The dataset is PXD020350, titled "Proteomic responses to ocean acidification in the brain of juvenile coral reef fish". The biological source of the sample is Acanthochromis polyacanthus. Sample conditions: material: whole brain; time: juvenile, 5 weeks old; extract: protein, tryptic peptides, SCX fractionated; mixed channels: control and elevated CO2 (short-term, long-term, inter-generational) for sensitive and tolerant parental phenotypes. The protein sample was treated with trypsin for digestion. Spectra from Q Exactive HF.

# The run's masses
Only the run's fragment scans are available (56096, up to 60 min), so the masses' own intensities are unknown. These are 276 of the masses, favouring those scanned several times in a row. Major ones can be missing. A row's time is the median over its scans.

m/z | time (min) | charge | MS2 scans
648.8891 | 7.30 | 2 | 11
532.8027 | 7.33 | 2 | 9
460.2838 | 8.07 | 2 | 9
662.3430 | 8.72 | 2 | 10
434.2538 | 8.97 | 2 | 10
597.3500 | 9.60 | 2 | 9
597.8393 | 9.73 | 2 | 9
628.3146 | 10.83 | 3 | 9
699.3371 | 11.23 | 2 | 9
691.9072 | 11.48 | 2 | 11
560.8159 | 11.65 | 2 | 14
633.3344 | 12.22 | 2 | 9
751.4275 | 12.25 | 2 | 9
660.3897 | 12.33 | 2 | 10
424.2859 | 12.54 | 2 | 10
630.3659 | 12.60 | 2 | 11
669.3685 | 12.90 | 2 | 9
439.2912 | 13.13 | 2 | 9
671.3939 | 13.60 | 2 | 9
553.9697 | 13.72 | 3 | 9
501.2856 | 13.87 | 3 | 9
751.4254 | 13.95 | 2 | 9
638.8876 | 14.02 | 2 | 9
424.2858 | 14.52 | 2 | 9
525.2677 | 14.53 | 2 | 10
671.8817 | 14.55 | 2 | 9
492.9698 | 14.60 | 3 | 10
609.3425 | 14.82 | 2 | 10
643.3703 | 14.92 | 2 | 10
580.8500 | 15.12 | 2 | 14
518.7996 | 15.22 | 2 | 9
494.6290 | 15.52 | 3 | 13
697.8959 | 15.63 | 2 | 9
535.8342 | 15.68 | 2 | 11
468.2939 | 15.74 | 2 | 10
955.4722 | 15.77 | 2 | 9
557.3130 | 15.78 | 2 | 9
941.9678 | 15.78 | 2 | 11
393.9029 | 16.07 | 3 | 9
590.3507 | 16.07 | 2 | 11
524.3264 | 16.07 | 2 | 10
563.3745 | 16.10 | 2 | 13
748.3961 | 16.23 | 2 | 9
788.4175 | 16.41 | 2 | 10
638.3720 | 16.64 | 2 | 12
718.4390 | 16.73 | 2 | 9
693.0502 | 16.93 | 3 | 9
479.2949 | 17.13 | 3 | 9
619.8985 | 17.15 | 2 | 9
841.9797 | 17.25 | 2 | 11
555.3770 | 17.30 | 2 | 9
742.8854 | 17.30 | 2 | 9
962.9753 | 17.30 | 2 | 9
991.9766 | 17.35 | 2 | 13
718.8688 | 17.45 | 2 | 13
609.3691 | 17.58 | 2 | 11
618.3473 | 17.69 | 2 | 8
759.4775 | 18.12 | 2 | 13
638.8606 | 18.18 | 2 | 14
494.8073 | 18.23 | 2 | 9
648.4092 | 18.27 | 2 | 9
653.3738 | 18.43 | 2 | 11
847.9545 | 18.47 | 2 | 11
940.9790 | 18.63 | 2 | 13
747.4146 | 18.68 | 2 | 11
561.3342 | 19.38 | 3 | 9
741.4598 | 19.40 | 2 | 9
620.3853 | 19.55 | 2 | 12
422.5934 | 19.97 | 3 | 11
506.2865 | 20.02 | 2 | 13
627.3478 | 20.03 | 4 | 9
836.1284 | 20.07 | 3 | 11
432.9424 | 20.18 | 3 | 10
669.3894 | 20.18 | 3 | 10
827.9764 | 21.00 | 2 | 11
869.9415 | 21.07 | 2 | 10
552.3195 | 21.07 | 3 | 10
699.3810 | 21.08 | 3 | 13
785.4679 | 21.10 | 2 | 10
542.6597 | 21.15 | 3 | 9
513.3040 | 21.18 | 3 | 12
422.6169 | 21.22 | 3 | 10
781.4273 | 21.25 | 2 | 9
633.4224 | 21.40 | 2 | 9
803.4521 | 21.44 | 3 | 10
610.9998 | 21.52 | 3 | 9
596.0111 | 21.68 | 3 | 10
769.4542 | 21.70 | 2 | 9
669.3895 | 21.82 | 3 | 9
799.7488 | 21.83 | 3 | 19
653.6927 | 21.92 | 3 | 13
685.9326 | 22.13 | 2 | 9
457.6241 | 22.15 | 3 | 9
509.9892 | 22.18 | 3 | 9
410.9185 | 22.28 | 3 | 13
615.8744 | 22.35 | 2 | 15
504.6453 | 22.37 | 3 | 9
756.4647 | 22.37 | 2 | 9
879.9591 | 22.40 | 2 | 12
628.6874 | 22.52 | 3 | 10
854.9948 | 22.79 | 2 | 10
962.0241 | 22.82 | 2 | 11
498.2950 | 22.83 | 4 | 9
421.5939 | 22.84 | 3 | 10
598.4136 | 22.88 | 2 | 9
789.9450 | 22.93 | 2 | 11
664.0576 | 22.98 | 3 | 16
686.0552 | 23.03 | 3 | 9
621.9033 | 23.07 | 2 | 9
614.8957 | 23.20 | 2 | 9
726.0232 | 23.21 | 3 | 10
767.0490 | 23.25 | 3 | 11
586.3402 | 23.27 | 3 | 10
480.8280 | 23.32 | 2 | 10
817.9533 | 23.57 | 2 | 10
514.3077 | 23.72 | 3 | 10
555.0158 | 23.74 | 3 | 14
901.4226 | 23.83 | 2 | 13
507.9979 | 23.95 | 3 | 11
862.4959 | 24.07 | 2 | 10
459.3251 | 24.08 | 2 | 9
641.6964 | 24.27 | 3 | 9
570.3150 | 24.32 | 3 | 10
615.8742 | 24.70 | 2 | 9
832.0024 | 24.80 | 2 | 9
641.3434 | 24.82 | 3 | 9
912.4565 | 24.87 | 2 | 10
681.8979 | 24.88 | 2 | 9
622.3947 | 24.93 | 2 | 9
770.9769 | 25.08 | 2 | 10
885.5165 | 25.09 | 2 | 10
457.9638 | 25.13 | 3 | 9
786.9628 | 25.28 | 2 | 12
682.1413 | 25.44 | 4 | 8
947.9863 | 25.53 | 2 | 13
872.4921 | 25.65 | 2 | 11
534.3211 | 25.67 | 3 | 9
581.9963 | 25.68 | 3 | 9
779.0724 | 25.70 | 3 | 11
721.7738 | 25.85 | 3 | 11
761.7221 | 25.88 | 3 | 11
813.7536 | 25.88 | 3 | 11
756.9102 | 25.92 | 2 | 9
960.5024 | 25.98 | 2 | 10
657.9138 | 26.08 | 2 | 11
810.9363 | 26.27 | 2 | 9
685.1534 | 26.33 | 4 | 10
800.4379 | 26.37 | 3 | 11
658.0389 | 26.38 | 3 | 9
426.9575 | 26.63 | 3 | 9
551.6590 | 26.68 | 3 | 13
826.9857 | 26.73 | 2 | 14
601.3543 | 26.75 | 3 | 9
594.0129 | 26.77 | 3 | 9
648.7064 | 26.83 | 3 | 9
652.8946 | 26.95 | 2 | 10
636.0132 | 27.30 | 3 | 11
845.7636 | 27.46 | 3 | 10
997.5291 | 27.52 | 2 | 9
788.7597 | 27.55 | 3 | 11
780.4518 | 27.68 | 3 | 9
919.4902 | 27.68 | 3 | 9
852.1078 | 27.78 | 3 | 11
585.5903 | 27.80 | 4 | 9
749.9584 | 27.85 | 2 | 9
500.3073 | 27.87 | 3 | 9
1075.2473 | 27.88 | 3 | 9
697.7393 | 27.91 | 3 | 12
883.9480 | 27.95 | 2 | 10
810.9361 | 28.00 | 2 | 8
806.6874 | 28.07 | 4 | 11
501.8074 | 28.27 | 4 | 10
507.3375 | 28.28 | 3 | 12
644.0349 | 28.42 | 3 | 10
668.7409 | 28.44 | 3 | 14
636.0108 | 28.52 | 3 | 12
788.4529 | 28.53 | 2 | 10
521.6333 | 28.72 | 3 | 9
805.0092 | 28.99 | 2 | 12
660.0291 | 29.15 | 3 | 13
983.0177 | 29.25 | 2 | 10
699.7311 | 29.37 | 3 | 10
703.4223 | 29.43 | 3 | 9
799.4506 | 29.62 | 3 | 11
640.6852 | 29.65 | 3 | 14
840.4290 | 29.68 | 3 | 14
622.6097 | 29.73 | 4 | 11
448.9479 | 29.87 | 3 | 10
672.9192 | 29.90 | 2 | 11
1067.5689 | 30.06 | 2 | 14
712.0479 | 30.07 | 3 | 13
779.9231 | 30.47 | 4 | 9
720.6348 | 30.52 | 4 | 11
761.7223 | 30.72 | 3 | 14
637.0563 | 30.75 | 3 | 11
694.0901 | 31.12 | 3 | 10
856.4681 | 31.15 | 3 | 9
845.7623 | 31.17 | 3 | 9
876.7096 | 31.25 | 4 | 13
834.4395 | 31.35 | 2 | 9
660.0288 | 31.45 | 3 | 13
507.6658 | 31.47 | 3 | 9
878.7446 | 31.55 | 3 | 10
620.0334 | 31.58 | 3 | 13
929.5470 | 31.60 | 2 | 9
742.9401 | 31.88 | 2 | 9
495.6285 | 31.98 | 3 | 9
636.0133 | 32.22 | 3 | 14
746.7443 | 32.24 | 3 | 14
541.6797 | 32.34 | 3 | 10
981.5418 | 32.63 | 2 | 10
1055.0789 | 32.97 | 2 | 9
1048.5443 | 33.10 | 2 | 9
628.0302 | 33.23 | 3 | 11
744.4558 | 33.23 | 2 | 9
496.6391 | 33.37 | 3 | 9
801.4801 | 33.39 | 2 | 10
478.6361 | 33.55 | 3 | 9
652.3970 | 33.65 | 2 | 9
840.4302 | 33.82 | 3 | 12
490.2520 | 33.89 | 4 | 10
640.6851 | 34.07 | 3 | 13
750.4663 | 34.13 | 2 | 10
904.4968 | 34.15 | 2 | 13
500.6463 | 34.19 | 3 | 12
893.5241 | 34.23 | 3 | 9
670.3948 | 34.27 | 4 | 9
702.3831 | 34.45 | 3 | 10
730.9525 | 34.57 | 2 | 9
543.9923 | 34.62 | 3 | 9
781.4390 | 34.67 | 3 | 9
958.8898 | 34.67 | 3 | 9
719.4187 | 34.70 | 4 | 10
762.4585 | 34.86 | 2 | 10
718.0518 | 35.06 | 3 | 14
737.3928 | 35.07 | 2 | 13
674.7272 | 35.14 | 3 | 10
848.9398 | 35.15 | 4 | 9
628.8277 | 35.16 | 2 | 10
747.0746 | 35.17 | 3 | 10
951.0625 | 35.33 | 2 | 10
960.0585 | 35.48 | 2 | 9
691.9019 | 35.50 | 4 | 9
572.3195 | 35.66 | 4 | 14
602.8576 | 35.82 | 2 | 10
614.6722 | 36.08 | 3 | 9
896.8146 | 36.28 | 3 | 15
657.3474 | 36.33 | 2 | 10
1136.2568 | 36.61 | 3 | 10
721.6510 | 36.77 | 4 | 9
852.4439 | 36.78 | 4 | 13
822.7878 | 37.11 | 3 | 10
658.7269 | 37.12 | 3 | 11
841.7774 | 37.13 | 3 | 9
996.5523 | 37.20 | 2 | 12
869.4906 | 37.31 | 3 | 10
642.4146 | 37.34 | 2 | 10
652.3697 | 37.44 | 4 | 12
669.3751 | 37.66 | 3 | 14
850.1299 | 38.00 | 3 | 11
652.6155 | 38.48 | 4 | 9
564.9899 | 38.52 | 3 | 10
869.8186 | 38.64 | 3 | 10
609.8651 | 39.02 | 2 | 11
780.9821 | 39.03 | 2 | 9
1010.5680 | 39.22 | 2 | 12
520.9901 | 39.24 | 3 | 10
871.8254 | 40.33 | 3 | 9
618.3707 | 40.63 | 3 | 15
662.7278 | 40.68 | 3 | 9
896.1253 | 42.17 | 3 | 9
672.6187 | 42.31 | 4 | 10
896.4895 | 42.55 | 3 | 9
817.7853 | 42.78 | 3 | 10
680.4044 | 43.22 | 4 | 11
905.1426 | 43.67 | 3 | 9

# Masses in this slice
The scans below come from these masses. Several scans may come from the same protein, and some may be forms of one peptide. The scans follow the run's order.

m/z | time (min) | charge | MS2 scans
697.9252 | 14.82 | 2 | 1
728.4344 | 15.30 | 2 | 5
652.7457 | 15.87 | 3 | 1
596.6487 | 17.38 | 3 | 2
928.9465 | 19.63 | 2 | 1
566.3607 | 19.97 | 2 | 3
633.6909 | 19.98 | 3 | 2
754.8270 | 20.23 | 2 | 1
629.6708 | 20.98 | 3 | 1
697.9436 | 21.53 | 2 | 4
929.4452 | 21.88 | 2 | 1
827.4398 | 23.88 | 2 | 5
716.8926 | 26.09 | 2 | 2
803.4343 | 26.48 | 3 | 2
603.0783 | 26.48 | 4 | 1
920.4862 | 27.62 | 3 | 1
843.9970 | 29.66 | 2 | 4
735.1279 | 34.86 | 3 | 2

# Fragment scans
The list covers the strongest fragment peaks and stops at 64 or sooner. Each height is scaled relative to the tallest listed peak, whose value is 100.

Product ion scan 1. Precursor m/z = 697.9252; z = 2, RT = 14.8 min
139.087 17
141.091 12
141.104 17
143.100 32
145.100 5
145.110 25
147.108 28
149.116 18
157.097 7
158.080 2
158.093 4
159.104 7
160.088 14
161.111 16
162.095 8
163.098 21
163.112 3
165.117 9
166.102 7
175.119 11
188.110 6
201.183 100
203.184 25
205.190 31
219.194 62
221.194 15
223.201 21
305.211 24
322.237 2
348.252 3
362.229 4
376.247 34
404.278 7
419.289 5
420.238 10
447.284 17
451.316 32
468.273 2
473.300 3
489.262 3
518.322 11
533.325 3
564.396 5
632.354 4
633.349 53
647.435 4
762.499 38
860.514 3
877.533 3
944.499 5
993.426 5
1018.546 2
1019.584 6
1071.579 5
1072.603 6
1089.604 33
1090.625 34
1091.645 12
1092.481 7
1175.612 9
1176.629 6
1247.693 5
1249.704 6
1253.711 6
Putative IDs:
1. [iTRAQ8plex]-AAADPTLK[iTRAQ8plex]: 0.99
Assigned peaks:
451.316: y1+
564.396: y2+
762.499: y4+
877.533: y5+
376.247: b1+
447.284: b2+
518.322: b3+
633.349: b4+
647.435: y3-H2O+
348.252: a1+
419.289: a2+
305.211: intact tag

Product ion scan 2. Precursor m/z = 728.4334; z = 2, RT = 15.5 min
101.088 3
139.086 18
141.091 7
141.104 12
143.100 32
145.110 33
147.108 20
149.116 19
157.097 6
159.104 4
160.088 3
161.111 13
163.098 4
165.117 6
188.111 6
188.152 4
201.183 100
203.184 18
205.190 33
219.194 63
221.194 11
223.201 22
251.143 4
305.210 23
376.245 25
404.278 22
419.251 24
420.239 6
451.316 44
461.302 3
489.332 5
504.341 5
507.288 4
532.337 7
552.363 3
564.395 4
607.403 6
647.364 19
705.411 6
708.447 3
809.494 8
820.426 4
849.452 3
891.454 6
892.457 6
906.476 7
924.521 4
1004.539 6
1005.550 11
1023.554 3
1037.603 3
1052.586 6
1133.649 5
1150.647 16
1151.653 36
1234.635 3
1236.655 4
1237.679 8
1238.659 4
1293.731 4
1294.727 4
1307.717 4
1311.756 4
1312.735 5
Putative IDs:
1. [iTRAQ8plex]-NLDTTGVK[iTRAQ8plex]: 0.99
Assigned peaks:
451.316: y1+
607.403: y3+
708.447: y4+
809.494: y5+
924.521: y6+
1037.603: y7+
419.251: b1+
532.337: b2+
647.364: b3+
849.452: b5+
906.476: b6+
1005.550: b7+
504.341: a2+
305.210: intact tag

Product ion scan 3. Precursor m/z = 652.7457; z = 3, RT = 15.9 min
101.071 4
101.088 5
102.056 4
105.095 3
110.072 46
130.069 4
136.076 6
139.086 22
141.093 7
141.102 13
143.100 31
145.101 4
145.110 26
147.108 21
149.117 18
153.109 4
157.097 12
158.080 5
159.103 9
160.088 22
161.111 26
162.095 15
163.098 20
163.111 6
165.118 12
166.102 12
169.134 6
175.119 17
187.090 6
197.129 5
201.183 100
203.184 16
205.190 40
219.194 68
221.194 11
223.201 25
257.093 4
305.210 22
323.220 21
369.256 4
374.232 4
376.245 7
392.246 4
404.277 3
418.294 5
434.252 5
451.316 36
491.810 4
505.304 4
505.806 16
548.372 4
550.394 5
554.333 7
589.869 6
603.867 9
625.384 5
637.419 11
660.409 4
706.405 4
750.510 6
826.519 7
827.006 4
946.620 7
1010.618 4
Putative IDs:
1. [iTRAQ8plex]-SK[iTRAQ8plex]GEPVISVK[iTRAQ8plex]: 0.90
Assigned peaks:
451.316: y1+
550.394: y2+
637.419: y3+
750.510: y4+
946.620: y6+
392.246: b1+
1010.618: b4+
505.806: b4++
554.333: b5++
603.867: b6++
660.409: b7++
102.056: E immonium
305.210: intact tag

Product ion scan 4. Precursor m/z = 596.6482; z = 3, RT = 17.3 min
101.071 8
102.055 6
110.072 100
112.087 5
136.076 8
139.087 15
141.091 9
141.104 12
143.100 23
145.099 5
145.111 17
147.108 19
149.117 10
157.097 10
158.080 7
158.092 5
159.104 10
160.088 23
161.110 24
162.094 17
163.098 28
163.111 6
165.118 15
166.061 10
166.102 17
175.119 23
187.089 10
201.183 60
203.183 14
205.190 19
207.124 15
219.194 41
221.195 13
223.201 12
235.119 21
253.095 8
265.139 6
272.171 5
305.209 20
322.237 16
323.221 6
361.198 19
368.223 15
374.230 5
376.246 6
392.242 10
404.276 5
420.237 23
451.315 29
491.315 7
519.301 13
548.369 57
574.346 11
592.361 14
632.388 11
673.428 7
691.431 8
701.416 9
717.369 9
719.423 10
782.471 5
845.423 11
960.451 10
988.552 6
Putative IDs:
1. [iTRAQ8plex]-SVTVHDQGVAEWR: 0.99
Assigned peaks:
175.119: y1+
361.198: y2+
717.369: y6+
845.423: y7+
960.451: y8+
392.242: b1+
491.315: b2+
592.361: b3+
691.431: b4+
158.092: y1-NH3+
574.346: b3-H2O+
673.428: b4-H2O+
101.071: Q immonium
102.055: E immonium
110.072: H immonium
112.087: R-NH3 immonium

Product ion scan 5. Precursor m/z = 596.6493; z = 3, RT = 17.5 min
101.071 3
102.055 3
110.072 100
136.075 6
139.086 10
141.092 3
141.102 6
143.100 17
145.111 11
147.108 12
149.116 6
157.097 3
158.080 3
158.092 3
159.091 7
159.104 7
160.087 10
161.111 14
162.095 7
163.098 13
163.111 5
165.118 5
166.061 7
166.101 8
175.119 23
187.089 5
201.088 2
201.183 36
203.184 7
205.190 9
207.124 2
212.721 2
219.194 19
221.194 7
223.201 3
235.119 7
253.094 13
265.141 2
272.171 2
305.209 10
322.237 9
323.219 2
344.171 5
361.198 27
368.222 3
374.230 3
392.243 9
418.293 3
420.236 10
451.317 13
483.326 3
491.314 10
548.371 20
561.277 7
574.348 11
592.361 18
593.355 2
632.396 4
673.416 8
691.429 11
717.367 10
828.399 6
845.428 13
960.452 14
Same precursor as scan 4 and at about the same time. The peaks in common include scan 4's b2+, b3+, b4+, y1+, y2+, y6+, y7+ and y8+.
Putative IDs:
1. [iTRAQ8plex]-SVTVHDQGVAEWR: 0.99
Assigned peaks:
175.119: y1+
361.198: y2+
561.277: y4+
717.367: y6+
845.428: y7+
960.452: y8+
392.243: b1+
491.314: b2+
592.361: b3+
691.429: b4+
158.092: y1-NH3+
344.171: y2-NH3+
828.399: y7-NH3+
574.348: b3-H2O+
673.416: b4-H2O+
157.097: int(GV)
201.088: int(AE)
253.094: int(HD)
101.071: Q immonium
102.055: E immonium
110.072: H immonium
159.091: W immonium

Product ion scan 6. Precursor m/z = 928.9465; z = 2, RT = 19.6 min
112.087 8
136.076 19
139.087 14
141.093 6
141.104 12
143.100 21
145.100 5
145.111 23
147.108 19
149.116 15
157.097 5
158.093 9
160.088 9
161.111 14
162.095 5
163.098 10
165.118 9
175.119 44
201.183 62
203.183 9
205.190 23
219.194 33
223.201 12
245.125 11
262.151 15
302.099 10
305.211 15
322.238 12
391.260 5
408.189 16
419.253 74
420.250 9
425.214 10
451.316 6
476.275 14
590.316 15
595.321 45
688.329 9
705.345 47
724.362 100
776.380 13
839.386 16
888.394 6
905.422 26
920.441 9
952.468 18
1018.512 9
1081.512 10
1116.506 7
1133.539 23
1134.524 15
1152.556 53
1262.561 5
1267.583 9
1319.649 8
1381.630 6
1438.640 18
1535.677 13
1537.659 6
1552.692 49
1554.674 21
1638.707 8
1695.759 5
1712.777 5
Putative IDs:
1. [iTRAQ8plex]-NGNDAEIDEGLYSR: 0.99
Assigned peaks:
175.119: y1+
262.151: y2+
425.214: y3+
595.321: y5+
724.362: y6+
839.386: y7+
952.468: y8+
1081.512: y9+
1152.556: y10+
1267.583: y11+
1381.630: y12+
1438.640: y13+
419.253: b1+
476.275: b2+
590.316: b3+
705.345: b4+
776.380: b5+
905.422: b6+
1018.512: b7+
1133.539: b8+
1262.561: b9+
158.093: y1-NH3+
245.125: y2-NH3+
408.189: y3-NH3+
1134.524: y10-H2O+
688.329: b4-NH3+
888.394: b6-NH3+
1116.506: b8-NH3+
391.260: a1+
920.441: prec-NH3++
302.099: int(DEG)
112.087: R-NH3 immonium
136.076: Y immonium
305.211: intact tag

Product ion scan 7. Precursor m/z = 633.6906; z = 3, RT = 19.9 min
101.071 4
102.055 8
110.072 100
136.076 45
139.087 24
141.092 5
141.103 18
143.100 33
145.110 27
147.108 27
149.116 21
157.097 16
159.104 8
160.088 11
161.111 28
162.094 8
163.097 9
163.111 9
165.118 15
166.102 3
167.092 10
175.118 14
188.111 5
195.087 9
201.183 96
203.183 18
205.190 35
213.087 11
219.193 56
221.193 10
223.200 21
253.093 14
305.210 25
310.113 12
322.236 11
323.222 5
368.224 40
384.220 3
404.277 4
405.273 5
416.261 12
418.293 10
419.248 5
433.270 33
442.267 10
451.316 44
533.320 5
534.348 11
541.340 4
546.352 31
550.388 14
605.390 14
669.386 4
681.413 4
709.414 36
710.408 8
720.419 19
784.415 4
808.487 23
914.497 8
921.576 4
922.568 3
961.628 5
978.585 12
Putative IDs:
1. [iTRAQ8plex]-QLYVLGHDAM[Oxidation]K[iTRAQ8plex]: 0.99
Assigned peaks:
451.316: y1+
669.386: y3+
784.415: y4+
433.270: b1+
546.352: b2+
709.414: b3+
808.487: b4+
921.576: b5+
978.585: b6+
605.390: y3-CH4SO+
720.419: y4-CH4SO+
914.497: y6-CH4SO+
405.273: a1+
681.413: a3+
310.113: int(GHD)
101.071: Q immonium
110.072: H immonium
136.076: Y immonium
305.210: intact tag

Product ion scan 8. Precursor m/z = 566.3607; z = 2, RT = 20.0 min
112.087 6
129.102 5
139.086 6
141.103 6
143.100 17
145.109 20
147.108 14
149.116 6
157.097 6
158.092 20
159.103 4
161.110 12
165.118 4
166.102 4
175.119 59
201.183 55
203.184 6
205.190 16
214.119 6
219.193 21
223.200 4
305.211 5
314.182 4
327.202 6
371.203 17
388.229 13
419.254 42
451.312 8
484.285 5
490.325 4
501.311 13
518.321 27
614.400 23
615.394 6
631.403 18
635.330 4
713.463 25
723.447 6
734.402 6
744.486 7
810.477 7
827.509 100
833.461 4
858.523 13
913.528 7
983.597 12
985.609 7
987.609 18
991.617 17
Putative IDs:
1. [iTRAQ8plex]-NVILGGVR: 0.99
Assigned peaks:
175.119: y1+
388.229: y4+
501.311: y5+
614.400: y6+
713.463: y7+
419.254: b1+
518.321: b2+
631.403: b3+
744.486: b4+
858.523: b6+
158.092: y1-NH3+
314.182: y3-NH3+
371.203: y4-NH3+
484.285: y5-NH3+
490.325: a2+
129.102: int(GV-CO)
157.097: int(GV)
214.119: int(GGV)
327.202: int(LGGV)
112.087: R-NH3 immonium
305.211: intact tag

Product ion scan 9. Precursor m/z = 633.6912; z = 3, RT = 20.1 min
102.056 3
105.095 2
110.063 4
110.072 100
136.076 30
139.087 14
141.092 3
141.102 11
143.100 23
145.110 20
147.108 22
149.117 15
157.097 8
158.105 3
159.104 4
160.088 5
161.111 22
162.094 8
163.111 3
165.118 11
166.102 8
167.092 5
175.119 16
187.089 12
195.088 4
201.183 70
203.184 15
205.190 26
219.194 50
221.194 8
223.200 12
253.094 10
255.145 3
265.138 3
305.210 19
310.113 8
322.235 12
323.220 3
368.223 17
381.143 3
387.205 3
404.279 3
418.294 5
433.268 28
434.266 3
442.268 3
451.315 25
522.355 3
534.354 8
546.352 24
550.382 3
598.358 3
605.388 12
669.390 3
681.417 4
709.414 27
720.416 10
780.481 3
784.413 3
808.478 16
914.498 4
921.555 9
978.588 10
Same precursor as scan 7 and at about the same time. Recurring here: that scan's b1+, b2+, b3+, b4+, b6+, y1+, y3+ and y4+.
Putative IDs:
1. [iTRAQ8plex]-QLYVLGHDAM[Oxidation]K[iTRAQ8plex]: 0.99
Assigned peaks:
451.315: y1+
669.390: y3+
784.413: y4+
433.268: b1+
546.352: b2+
709.414: b3+
808.478: b4+
978.588: b6+
534.354: y2-CH4SO+
605.388: y3-CH4SO+
720.416: y4-CH4SO+
914.498: y6-CH4SO+
681.417: a3+
310.113: int(GHD)
110.072: H immonium
136.076: Y immonium
305.210: intact tag

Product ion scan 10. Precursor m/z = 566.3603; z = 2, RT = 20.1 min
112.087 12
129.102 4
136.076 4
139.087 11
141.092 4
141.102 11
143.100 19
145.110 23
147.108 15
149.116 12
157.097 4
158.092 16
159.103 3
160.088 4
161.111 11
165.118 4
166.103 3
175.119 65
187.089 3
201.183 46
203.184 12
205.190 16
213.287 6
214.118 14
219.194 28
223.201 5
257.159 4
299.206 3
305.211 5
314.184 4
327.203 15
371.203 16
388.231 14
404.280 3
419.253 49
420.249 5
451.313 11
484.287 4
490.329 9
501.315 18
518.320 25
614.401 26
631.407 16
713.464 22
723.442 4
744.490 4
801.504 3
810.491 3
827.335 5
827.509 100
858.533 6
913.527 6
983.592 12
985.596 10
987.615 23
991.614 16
Same precursor as scan 8 and at about the same time. The peaks in common include scan 8's b3+, b4+, b6+, y1+, y4+, y5+, y6+ and y7+.
Putative IDs:
1. [iTRAQ8plex]-NVILGGVR: 0.99
Assigned peaks:
175.119: y1+
388.231: y4+
501.315: y5+
614.401: y6+
713.464: y7+
419.253: b1+
518.320: b2+
631.407: b3+
744.490: b4+
801.504: b5+
858.533: b6+
158.092: y1-NH3+
257.159: y2-NH3+
314.184: y3-NH3+
371.203: y4-NH3+
484.287: y5-NH3+
490.329: a2+
214.118: int(GGV)
327.203: int(LGGV)
112.087: R-NH3 immonium
305.211: intact tag

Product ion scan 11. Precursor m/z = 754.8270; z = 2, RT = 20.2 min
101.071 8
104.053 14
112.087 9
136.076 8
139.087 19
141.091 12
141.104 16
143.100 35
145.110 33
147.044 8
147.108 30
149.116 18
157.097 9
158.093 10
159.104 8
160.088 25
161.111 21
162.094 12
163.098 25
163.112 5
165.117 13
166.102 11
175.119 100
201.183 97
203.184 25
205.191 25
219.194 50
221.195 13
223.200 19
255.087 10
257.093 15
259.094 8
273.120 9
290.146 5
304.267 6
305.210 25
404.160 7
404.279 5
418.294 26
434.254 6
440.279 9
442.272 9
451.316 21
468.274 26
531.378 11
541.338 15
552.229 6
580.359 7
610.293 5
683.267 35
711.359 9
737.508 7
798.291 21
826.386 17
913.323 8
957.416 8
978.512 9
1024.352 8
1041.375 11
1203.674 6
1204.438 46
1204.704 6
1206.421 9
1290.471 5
Putative IDs:
1. [iTRAQ8plex]-YQDDMMMDR: 0.99
Assigned peaks:
175.119: y1+
290.146: y2+
552.229: y4+
683.267: y5+
798.291: y6+
913.323: y7+
1041.375: y8+
468.274: b1+
711.359: b3+
826.386: b4+
957.416: b5+
158.093: y1-NH3+
273.120: y2-NH3+
404.160: y3-NH3+
1024.352: y8-NH3+
440.279: a1+
101.071: Q immonium
104.053: M immonium
112.087: R-NH3 immonium
136.076: Y immonium
305.210: intact tag

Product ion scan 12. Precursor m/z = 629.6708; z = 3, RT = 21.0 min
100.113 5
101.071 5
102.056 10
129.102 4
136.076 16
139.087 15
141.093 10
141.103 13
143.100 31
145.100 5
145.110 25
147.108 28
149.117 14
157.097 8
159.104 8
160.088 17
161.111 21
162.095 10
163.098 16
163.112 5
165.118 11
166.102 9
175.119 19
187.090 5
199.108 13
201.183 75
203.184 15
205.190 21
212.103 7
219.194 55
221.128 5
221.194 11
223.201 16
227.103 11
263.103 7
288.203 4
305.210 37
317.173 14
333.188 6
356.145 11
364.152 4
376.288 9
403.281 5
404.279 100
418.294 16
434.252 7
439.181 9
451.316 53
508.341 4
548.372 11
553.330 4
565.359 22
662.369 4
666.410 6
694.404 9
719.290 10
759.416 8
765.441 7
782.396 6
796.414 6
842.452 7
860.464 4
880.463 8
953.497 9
Putative IDs:
1. [iTRAQ8plex]-VPEETFDAENK[iTRAQ8plex]: 0.99
Assigned peaks:
451.316: y1+
565.359: y2+
694.404: y3+
765.441: y4+
880.463: y5+
404.279: b1+
759.416: b4+
860.464: b5+
842.452: b5-H2O+
376.288: a1+
356.145: int(PEE)
364.152: int(TFD)
719.290: int(PEETFD)
102.056: E immonium
305.210: intact tag

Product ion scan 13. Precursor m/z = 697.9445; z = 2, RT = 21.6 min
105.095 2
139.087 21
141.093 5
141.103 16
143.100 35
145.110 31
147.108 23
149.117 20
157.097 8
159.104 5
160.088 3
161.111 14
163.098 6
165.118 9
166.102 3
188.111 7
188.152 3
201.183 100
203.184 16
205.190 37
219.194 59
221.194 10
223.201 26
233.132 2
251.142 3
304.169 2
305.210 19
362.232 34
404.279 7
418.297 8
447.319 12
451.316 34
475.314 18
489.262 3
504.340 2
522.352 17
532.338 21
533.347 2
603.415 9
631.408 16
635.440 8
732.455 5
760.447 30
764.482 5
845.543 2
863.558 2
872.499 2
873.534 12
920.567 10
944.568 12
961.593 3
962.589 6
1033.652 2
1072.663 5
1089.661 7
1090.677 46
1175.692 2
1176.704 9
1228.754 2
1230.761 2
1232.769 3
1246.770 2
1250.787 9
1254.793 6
Putative IDs:
1. [iTRAQ8plex]-GLGVEIAK[iTRAQ8plex]: 0.99
Assigned peaks:
451.316: y1+
522.352: y2+
635.440: y3+
764.482: y4+
863.558: y5+
920.567: y6+
1033.652: y7+
362.232: b1+
475.314: b2+
532.338: b3+
631.408: b4+
760.447: b5+
873.534: b6+
944.568: b7+
845.543: y5-H2O+
447.319: a2+
504.340: a3+
603.415: a4+
732.455: a5+
305.210: intact tag

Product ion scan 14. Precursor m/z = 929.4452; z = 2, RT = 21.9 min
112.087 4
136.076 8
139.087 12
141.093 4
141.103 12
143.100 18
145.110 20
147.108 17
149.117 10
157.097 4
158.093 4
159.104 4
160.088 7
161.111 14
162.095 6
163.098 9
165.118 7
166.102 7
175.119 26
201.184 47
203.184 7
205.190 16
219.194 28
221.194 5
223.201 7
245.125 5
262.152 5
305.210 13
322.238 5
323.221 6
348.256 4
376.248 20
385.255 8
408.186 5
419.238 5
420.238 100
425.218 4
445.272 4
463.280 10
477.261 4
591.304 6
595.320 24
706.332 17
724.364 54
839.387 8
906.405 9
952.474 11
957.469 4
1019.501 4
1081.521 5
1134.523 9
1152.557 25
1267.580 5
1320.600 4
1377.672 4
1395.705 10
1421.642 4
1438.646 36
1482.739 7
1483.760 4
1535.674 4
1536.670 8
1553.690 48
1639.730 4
Relative to scan 6, this peptide measures about 1.00 Da heavier. The peaks in common include that scan's y5+, y6+, y7+, y8+, y9+, y10+, y11+ and y13+. Shifted by that mass: that scan's b2+ to 477.261, b3+ to 591.304, b4+ to 706.332, b6+ to 906.405, b7+ to 1019.501.
Putative IDs:
1. [iTRAQ8plex]-N[Deamidated]GNDAEIDEGLYSR: 0.99
Assigned peaks:
175.119: y1+
262.152: y2+
425.218: y3+
595.320: y5+
724.364: y6+
839.387: y7+
952.474: y8+
1081.521: y9+
1152.557: y10+
1267.580: y11+
1438.646: y13+
420.238: b1+
477.261: b2+
591.304: b3+
706.332: b4+
906.405: b6+
1019.501: b7+
1134.523: b8+
1320.600: b10+
158.093: y1-NH3+
245.125: y2-NH3+
408.186: y3-NH3+
112.087: R-NH3 immonium
136.076: Y immonium

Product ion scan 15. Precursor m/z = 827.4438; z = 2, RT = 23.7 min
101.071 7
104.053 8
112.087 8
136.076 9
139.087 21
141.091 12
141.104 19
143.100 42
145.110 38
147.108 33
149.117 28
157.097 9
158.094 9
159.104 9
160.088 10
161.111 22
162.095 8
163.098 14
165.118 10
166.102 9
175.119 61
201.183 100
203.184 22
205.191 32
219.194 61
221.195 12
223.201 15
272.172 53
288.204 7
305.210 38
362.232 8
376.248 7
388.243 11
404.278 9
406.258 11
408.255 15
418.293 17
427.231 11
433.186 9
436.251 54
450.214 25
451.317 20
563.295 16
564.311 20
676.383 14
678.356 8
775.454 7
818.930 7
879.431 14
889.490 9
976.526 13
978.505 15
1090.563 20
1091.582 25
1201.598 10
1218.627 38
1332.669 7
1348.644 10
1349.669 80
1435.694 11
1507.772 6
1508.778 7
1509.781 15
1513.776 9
Putative IDs:
1. [iTRAQ8plex]-MQNSNVLISGMR: 0.90
Assigned peaks:
175.119: y1+
450.214: y4+
563.295: y5+
676.383: y6+
775.454: y7+
889.490: y8+
976.526: y9+
1090.563: y10+
1218.627: y11+
436.251: b1+
564.311: b2+
678.356: b3+
879.431: b5+
978.505: b6+
1091.582: b7+
158.094: y1-NH3+
433.186: y4-NH3+
1201.598: y11-NH3+
408.255: a1+
818.930: prec-NH3++
101.071: Q immonium
104.053: M immonium
112.087: R-NH3 immonium
305.210: intact tag

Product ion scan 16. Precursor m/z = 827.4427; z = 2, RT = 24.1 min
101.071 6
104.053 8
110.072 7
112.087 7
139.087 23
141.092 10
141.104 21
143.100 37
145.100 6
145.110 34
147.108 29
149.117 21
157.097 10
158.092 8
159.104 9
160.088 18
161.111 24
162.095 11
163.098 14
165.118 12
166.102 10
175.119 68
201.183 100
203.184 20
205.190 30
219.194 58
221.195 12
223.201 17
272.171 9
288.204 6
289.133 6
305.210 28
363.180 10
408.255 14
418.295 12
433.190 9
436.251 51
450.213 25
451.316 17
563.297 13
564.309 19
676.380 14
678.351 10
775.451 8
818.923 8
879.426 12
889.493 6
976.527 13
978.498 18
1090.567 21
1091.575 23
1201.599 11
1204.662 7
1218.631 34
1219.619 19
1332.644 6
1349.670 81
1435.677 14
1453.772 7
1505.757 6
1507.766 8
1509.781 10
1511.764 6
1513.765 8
The same precursor as scan 15 and at about the same time. Shared peaks include that scan's y4+, y5+, y6+, y7+, y8+, y9+, y10+ and y11+.
Putative IDs:
1. [iTRAQ8plex]-MQNSNVLISGMR: 0.99
Assigned peaks:
175.119: y1+
363.180: y3+
450.213: y4+
563.297: y5+
676.380: y6+
775.451: y7+
889.493: y8+
976.527: y9+
1090.567: y10+
1218.631: y11+
436.251: b1+
564.309: b2+
678.351: b3+
879.426: b5+
978.498: b6+
1091.575: b7+
1204.662: b8+
158.092: y1-NH3+
289.133: y2-NH3+
433.190: y4-NH3+
1201.599: y11-NH3+
408.255: a1+
818.923: prec-NH3++
101.071: Q immonium
104.053: M immonium
112.087: R-NH3 immonium
305.210: intact tag

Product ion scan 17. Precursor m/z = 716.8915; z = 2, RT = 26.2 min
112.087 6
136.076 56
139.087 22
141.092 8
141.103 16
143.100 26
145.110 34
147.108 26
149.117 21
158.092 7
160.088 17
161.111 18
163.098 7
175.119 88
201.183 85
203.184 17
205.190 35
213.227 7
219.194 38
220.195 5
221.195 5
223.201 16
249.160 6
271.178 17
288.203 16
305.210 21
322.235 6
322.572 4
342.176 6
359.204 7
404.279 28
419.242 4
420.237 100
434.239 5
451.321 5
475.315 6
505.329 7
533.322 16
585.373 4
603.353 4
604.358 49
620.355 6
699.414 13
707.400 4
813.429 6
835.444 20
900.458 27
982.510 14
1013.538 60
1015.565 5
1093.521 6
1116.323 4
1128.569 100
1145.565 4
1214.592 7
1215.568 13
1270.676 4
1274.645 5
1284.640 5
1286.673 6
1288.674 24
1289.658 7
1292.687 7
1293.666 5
Putative IDs:
1. [iTRAQ8plex]-DLSSQFYLR: 0.99
Assigned peaks:
175.119: y1+
288.203: y2+
813.429: y6+
900.458: y7+
1013.538: y8+
420.237: b1+
533.322: b2+
620.355: b3+
835.444: b5+
982.510: b6+
1145.565: b7+
158.092: y1-NH3+
271.178: y2-NH3+
434.239: y3-NH3+
505.329: a2+
112.087: R-NH3 immonium
136.076: Y immonium
305.210: intact tag

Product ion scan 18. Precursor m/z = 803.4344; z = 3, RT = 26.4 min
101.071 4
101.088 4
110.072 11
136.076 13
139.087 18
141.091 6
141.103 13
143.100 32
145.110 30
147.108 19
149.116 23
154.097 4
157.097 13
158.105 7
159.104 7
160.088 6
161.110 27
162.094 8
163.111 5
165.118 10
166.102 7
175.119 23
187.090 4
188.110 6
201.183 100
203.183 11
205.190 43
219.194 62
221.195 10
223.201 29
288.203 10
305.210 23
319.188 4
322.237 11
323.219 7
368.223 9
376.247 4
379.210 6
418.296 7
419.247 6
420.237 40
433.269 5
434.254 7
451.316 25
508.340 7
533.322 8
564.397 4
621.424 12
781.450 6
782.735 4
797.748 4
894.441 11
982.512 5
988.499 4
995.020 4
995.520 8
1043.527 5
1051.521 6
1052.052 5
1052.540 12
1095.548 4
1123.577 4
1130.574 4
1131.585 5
Compared with scan 17, this peptide measures about 975.51 Da heavier. Recurring here: that scan's b1+, b2+ and b6+.
Putative IDs:
1. [iTRAQ8plex]-DLSSQFYLREEDLGK[iTRAQ8plex]: 0.90
Assigned peaks:
451.316: y1+
508.340: y2+
621.424: y3+
995.020: y14++
420.237: b1+
533.322: b2+
982.512: b6+
894.441: b12++
797.748: prec-NH3+++
101.071: Q immonium
136.076: Y immonium
305.210: intact tag
995.520: y14++ isotope

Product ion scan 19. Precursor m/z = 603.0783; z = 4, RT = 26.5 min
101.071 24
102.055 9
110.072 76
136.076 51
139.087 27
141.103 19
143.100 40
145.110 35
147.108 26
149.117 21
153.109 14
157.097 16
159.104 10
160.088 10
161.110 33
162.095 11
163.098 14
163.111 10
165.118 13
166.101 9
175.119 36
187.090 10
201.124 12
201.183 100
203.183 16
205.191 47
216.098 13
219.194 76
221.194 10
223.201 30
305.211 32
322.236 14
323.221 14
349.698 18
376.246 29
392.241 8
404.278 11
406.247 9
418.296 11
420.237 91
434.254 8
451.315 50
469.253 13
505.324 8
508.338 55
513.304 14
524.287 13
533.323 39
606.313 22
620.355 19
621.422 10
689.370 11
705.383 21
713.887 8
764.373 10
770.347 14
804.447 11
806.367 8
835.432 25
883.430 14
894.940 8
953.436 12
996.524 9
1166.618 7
Putative IDs:
1. [iTRAQ8plex]-DLSSQFYLREEDLGK[iTRAQ8plex] with an M+1 precursor: 0.99
Assigned peaks:
451.315: y1+
508.338: y2+
621.422: y3+
713.887: y9++
420.237: b1+
533.323: b2+
620.355: b3+
835.432: b5+
705.383: y9-NH3++
689.370: b4-H2O+
392.241: a1+
505.324: a2+
101.071: Q immonium
102.055: E immonium
136.076: Y immonium
305.211: intact tag

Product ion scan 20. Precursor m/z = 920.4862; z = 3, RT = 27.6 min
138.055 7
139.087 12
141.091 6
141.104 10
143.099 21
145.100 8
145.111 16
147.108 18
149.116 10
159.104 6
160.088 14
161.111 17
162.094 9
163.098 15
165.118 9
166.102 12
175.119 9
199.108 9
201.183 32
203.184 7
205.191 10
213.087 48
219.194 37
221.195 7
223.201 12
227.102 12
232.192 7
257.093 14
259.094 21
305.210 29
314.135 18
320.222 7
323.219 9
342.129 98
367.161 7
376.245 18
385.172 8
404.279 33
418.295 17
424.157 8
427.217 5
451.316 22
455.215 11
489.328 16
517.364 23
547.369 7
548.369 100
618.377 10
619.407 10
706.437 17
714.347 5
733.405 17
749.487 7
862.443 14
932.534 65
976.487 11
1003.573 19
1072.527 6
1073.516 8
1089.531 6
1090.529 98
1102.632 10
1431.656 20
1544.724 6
Putative IDs:
1. [iTRAQ8plex]-AIEDEGGNPDEIIVAPESAPK[iTRAQ8plex]: 0.99
Assigned peaks:
451.316: y1+
548.369: y2+
619.407: y3+
706.437: y4+
932.534: y6+
1003.573: y7+
1102.632: y8+
376.245: b1+
489.328: b2+
618.377: b3+
733.405: b4+
862.443: b5+
976.487: b7+
1090.529: b8+
1431.656: b11+
1544.724: b12+
1072.527: b8-H2O+
1073.516: b8-NH3+
314.135: int(PES)
342.129: int(PDE)
385.172: int(APES)
455.215: int(PDEI)
305.210: intact tag

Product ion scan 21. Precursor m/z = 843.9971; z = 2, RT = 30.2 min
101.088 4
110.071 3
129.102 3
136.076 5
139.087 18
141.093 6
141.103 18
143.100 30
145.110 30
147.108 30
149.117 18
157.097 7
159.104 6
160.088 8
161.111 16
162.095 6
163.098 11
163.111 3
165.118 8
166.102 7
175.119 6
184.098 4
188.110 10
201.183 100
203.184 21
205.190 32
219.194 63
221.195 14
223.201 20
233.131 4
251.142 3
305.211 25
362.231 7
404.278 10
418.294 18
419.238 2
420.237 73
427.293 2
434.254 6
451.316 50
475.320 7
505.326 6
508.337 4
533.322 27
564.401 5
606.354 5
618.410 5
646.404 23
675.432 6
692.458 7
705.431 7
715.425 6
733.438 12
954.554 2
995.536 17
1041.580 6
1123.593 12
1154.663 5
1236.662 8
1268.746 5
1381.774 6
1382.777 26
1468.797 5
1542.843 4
Putative IDs:
1. [iTRAQ8plex]-DILSFDQIK[iTRAQ8plex]: 0.99
Assigned peaks:
451.316: y1+
564.401: y2+
692.458: y3+
954.554: y5+
1041.580: y6+
1154.663: y7+
420.237: b1+
533.322: b2+
646.404: b3+
733.438: b4+
995.536: b6+
1123.593: b7+
1236.662: b8+
675.432: y3-NH3+
715.425: b4-H2O+
505.326: a2+
618.410: a3+
305.211: intact tag

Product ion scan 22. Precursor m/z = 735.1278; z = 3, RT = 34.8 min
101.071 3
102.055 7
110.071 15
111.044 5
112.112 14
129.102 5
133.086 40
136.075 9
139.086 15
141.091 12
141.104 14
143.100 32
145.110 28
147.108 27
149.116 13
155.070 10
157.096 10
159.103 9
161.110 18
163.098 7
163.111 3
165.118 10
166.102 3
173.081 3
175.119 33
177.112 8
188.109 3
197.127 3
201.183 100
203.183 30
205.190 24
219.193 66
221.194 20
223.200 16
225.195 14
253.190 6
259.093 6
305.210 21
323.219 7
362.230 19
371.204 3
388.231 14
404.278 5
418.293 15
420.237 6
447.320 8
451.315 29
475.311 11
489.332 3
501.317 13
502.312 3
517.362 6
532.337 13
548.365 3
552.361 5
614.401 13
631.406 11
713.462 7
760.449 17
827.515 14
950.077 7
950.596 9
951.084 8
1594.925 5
Compared with scan 13, this peptide measures about 808.49 Da heavier. Recurring here: that scan's b1+, b2+, b3+, b4+ and b5+.
Putative IDs:
1. [iTRAQ8plex]-GLGVEIAK[iTRAQ8plex]NVILGGVR: 0.99
Assigned peaks:
175.119: y1+
388.231: y4+
501.317: y5+
614.401: y6+
713.462: y7+
827.515: y8+
362.230: b1+
475.311: b2+
532.337: b3+
631.406: b4+
760.449: b5+
371.204: y4-NH3+
447.320: a2+
102.055: E immonium
305.210: intact tag

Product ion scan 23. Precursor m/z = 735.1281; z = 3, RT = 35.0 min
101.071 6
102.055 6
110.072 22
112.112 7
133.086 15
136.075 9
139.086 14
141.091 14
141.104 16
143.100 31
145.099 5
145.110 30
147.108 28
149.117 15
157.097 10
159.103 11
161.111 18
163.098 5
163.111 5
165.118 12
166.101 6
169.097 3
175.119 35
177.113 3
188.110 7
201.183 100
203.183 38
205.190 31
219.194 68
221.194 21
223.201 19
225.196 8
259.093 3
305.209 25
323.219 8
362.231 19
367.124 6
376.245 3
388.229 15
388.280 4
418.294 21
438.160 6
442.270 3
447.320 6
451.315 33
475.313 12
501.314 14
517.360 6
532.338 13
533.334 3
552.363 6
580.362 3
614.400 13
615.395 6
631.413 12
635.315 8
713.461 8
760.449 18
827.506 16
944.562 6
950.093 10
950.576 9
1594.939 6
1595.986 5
The same precursor as scan 22 and at about the same time. Recurring here: that scan's b4+, b5+, y1+, y4+, y5+, y6+, y7+ and y8+.
Putative IDs:
1. [iTRAQ8plex]-GLGVEIAK[iTRAQ8plex]NVILGGVR: 0.99
Assigned peaks:
175.119: y1+
388.229: y4+
501.314: y5+
614.400: y6+
713.461: y7+
827.506: y8+
362.231: b1+
475.313: b2+
532.338: b3+
631.413: b4+
760.449: b5+
944.562: b7+
447.320: a2+
102.055: E immonium
305.209: intact tag

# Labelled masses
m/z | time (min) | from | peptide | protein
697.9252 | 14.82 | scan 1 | [iTRAQ8plex]-AAADPTLK[iTRAQ8plex] | Scaffold attachment factor B (A0A3Q1H1Z1)
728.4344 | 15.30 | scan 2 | [iTRAQ8plex]-NLDTTGVK[iTRAQ8plex] | Scaffold attachment factor B (A0A3Q1H1Z1)
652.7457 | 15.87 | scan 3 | [iTRAQ8plex]-SK[iTRAQ8plex]GEPVISVK[iTRAQ8plex] | Scaffold attachment factor B (A0A3Q1H1Z1)
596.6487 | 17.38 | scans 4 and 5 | [iTRAQ8plex]-SVTVHDQGVAEWR | E1 ubiquitin-activating enzyme (A0A3Q1GLA4)
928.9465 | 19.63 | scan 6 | [iTRAQ8plex]-NGNDAEIDEGLYSR | E1 ubiquitin-activating enzyme (A0A3Q1GLA4)
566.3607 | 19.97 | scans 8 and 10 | [iTRAQ8plex]-NVILGGVR | E1 ubiquitin-activating enzyme (A0A3Q1GLA4)
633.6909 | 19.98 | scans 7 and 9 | [iTRAQ8plex]-QLYVLGHDAM[Oxidation]K[iTRAQ8plex] | E1 ubiquitin-activating enzyme (A0A3Q1GLA4)
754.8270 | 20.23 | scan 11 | [iTRAQ8plex]-YQDDMMMDR | Scaffold attachment factor B (A0A3Q1H1Z1)
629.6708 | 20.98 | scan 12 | [iTRAQ8plex]-VPEETFDAENK[iTRAQ8plex] | Scaffold attachment factor B (A0A3Q1H1Z1)
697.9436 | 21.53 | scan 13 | [iTRAQ8plex]-GLGVEIAK[iTRAQ8plex] | E1 ubiquitin-activating enzyme (A0A3Q1GLA4)
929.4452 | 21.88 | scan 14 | [iTRAQ8plex]-N[Deamidated]GNDAEIDEGLYSR | E1 ubiquitin-activating enzyme (A0A3Q1GLA4)
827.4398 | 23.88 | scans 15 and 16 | [iTRAQ8plex]-MQNSNVLISGMR | E1 ubiquitin-activating enzyme (A0A3Q1GLA4)
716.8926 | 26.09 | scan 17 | [iTRAQ8plex]-DLSSQFYLR | E1 ubiquitin-activating enzyme (A0A3Q1GLA4)
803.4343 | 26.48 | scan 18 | [iTRAQ8plex]-DLSSQFYLREEDLGK[iTRAQ8plex] | E1 ubiquitin-activating enzyme (A0A3Q1GLA4)
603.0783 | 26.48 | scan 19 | [iTRAQ8plex]-DLSSQFYLREEDLGK[iTRAQ8plex] with an M+1 precursor | E1 ubiquitin-activating enzyme (A0A3Q1GLA4)
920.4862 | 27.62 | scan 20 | [iTRAQ8plex]-AIEDEGGNPDEIIVAPESAPK[iTRAQ8plex] | Scaffold attachment factor B (A0A3Q1H1Z1)
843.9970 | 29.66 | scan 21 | [iTRAQ8plex]-DILSFDQIK[iTRAQ8plex] | Scaffold attachment factor B (A0A3Q1H1Z1)
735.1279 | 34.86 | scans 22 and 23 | [iTRAQ8plex]-GLGVEIAK[iTRAQ8plex]NVILGGVR | E1 ubiquitin-activating enzyme (A0A3Q1GLA4)

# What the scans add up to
- Scans 1, 2, 3, 11, 12, 20 and 21: 7 peptides of Scaffold attachment factor B (A0A3Q1H1Z1). These scans cover residues 35-42, 52-72, 272-282, 318-325, 496-505, 527-535 and 697-705 of its 820 residues.
- Scans 4, 5, 6, 7, 8, 9, 10, 13, 14, 15, 16, 17, 18, 19, 22 and 23: 9 peptides of E1 ubiquitin-activating enzyme (A0A3Q1GLA4). These scans cover residues 44-68 and 70-125 of its 1057 residues.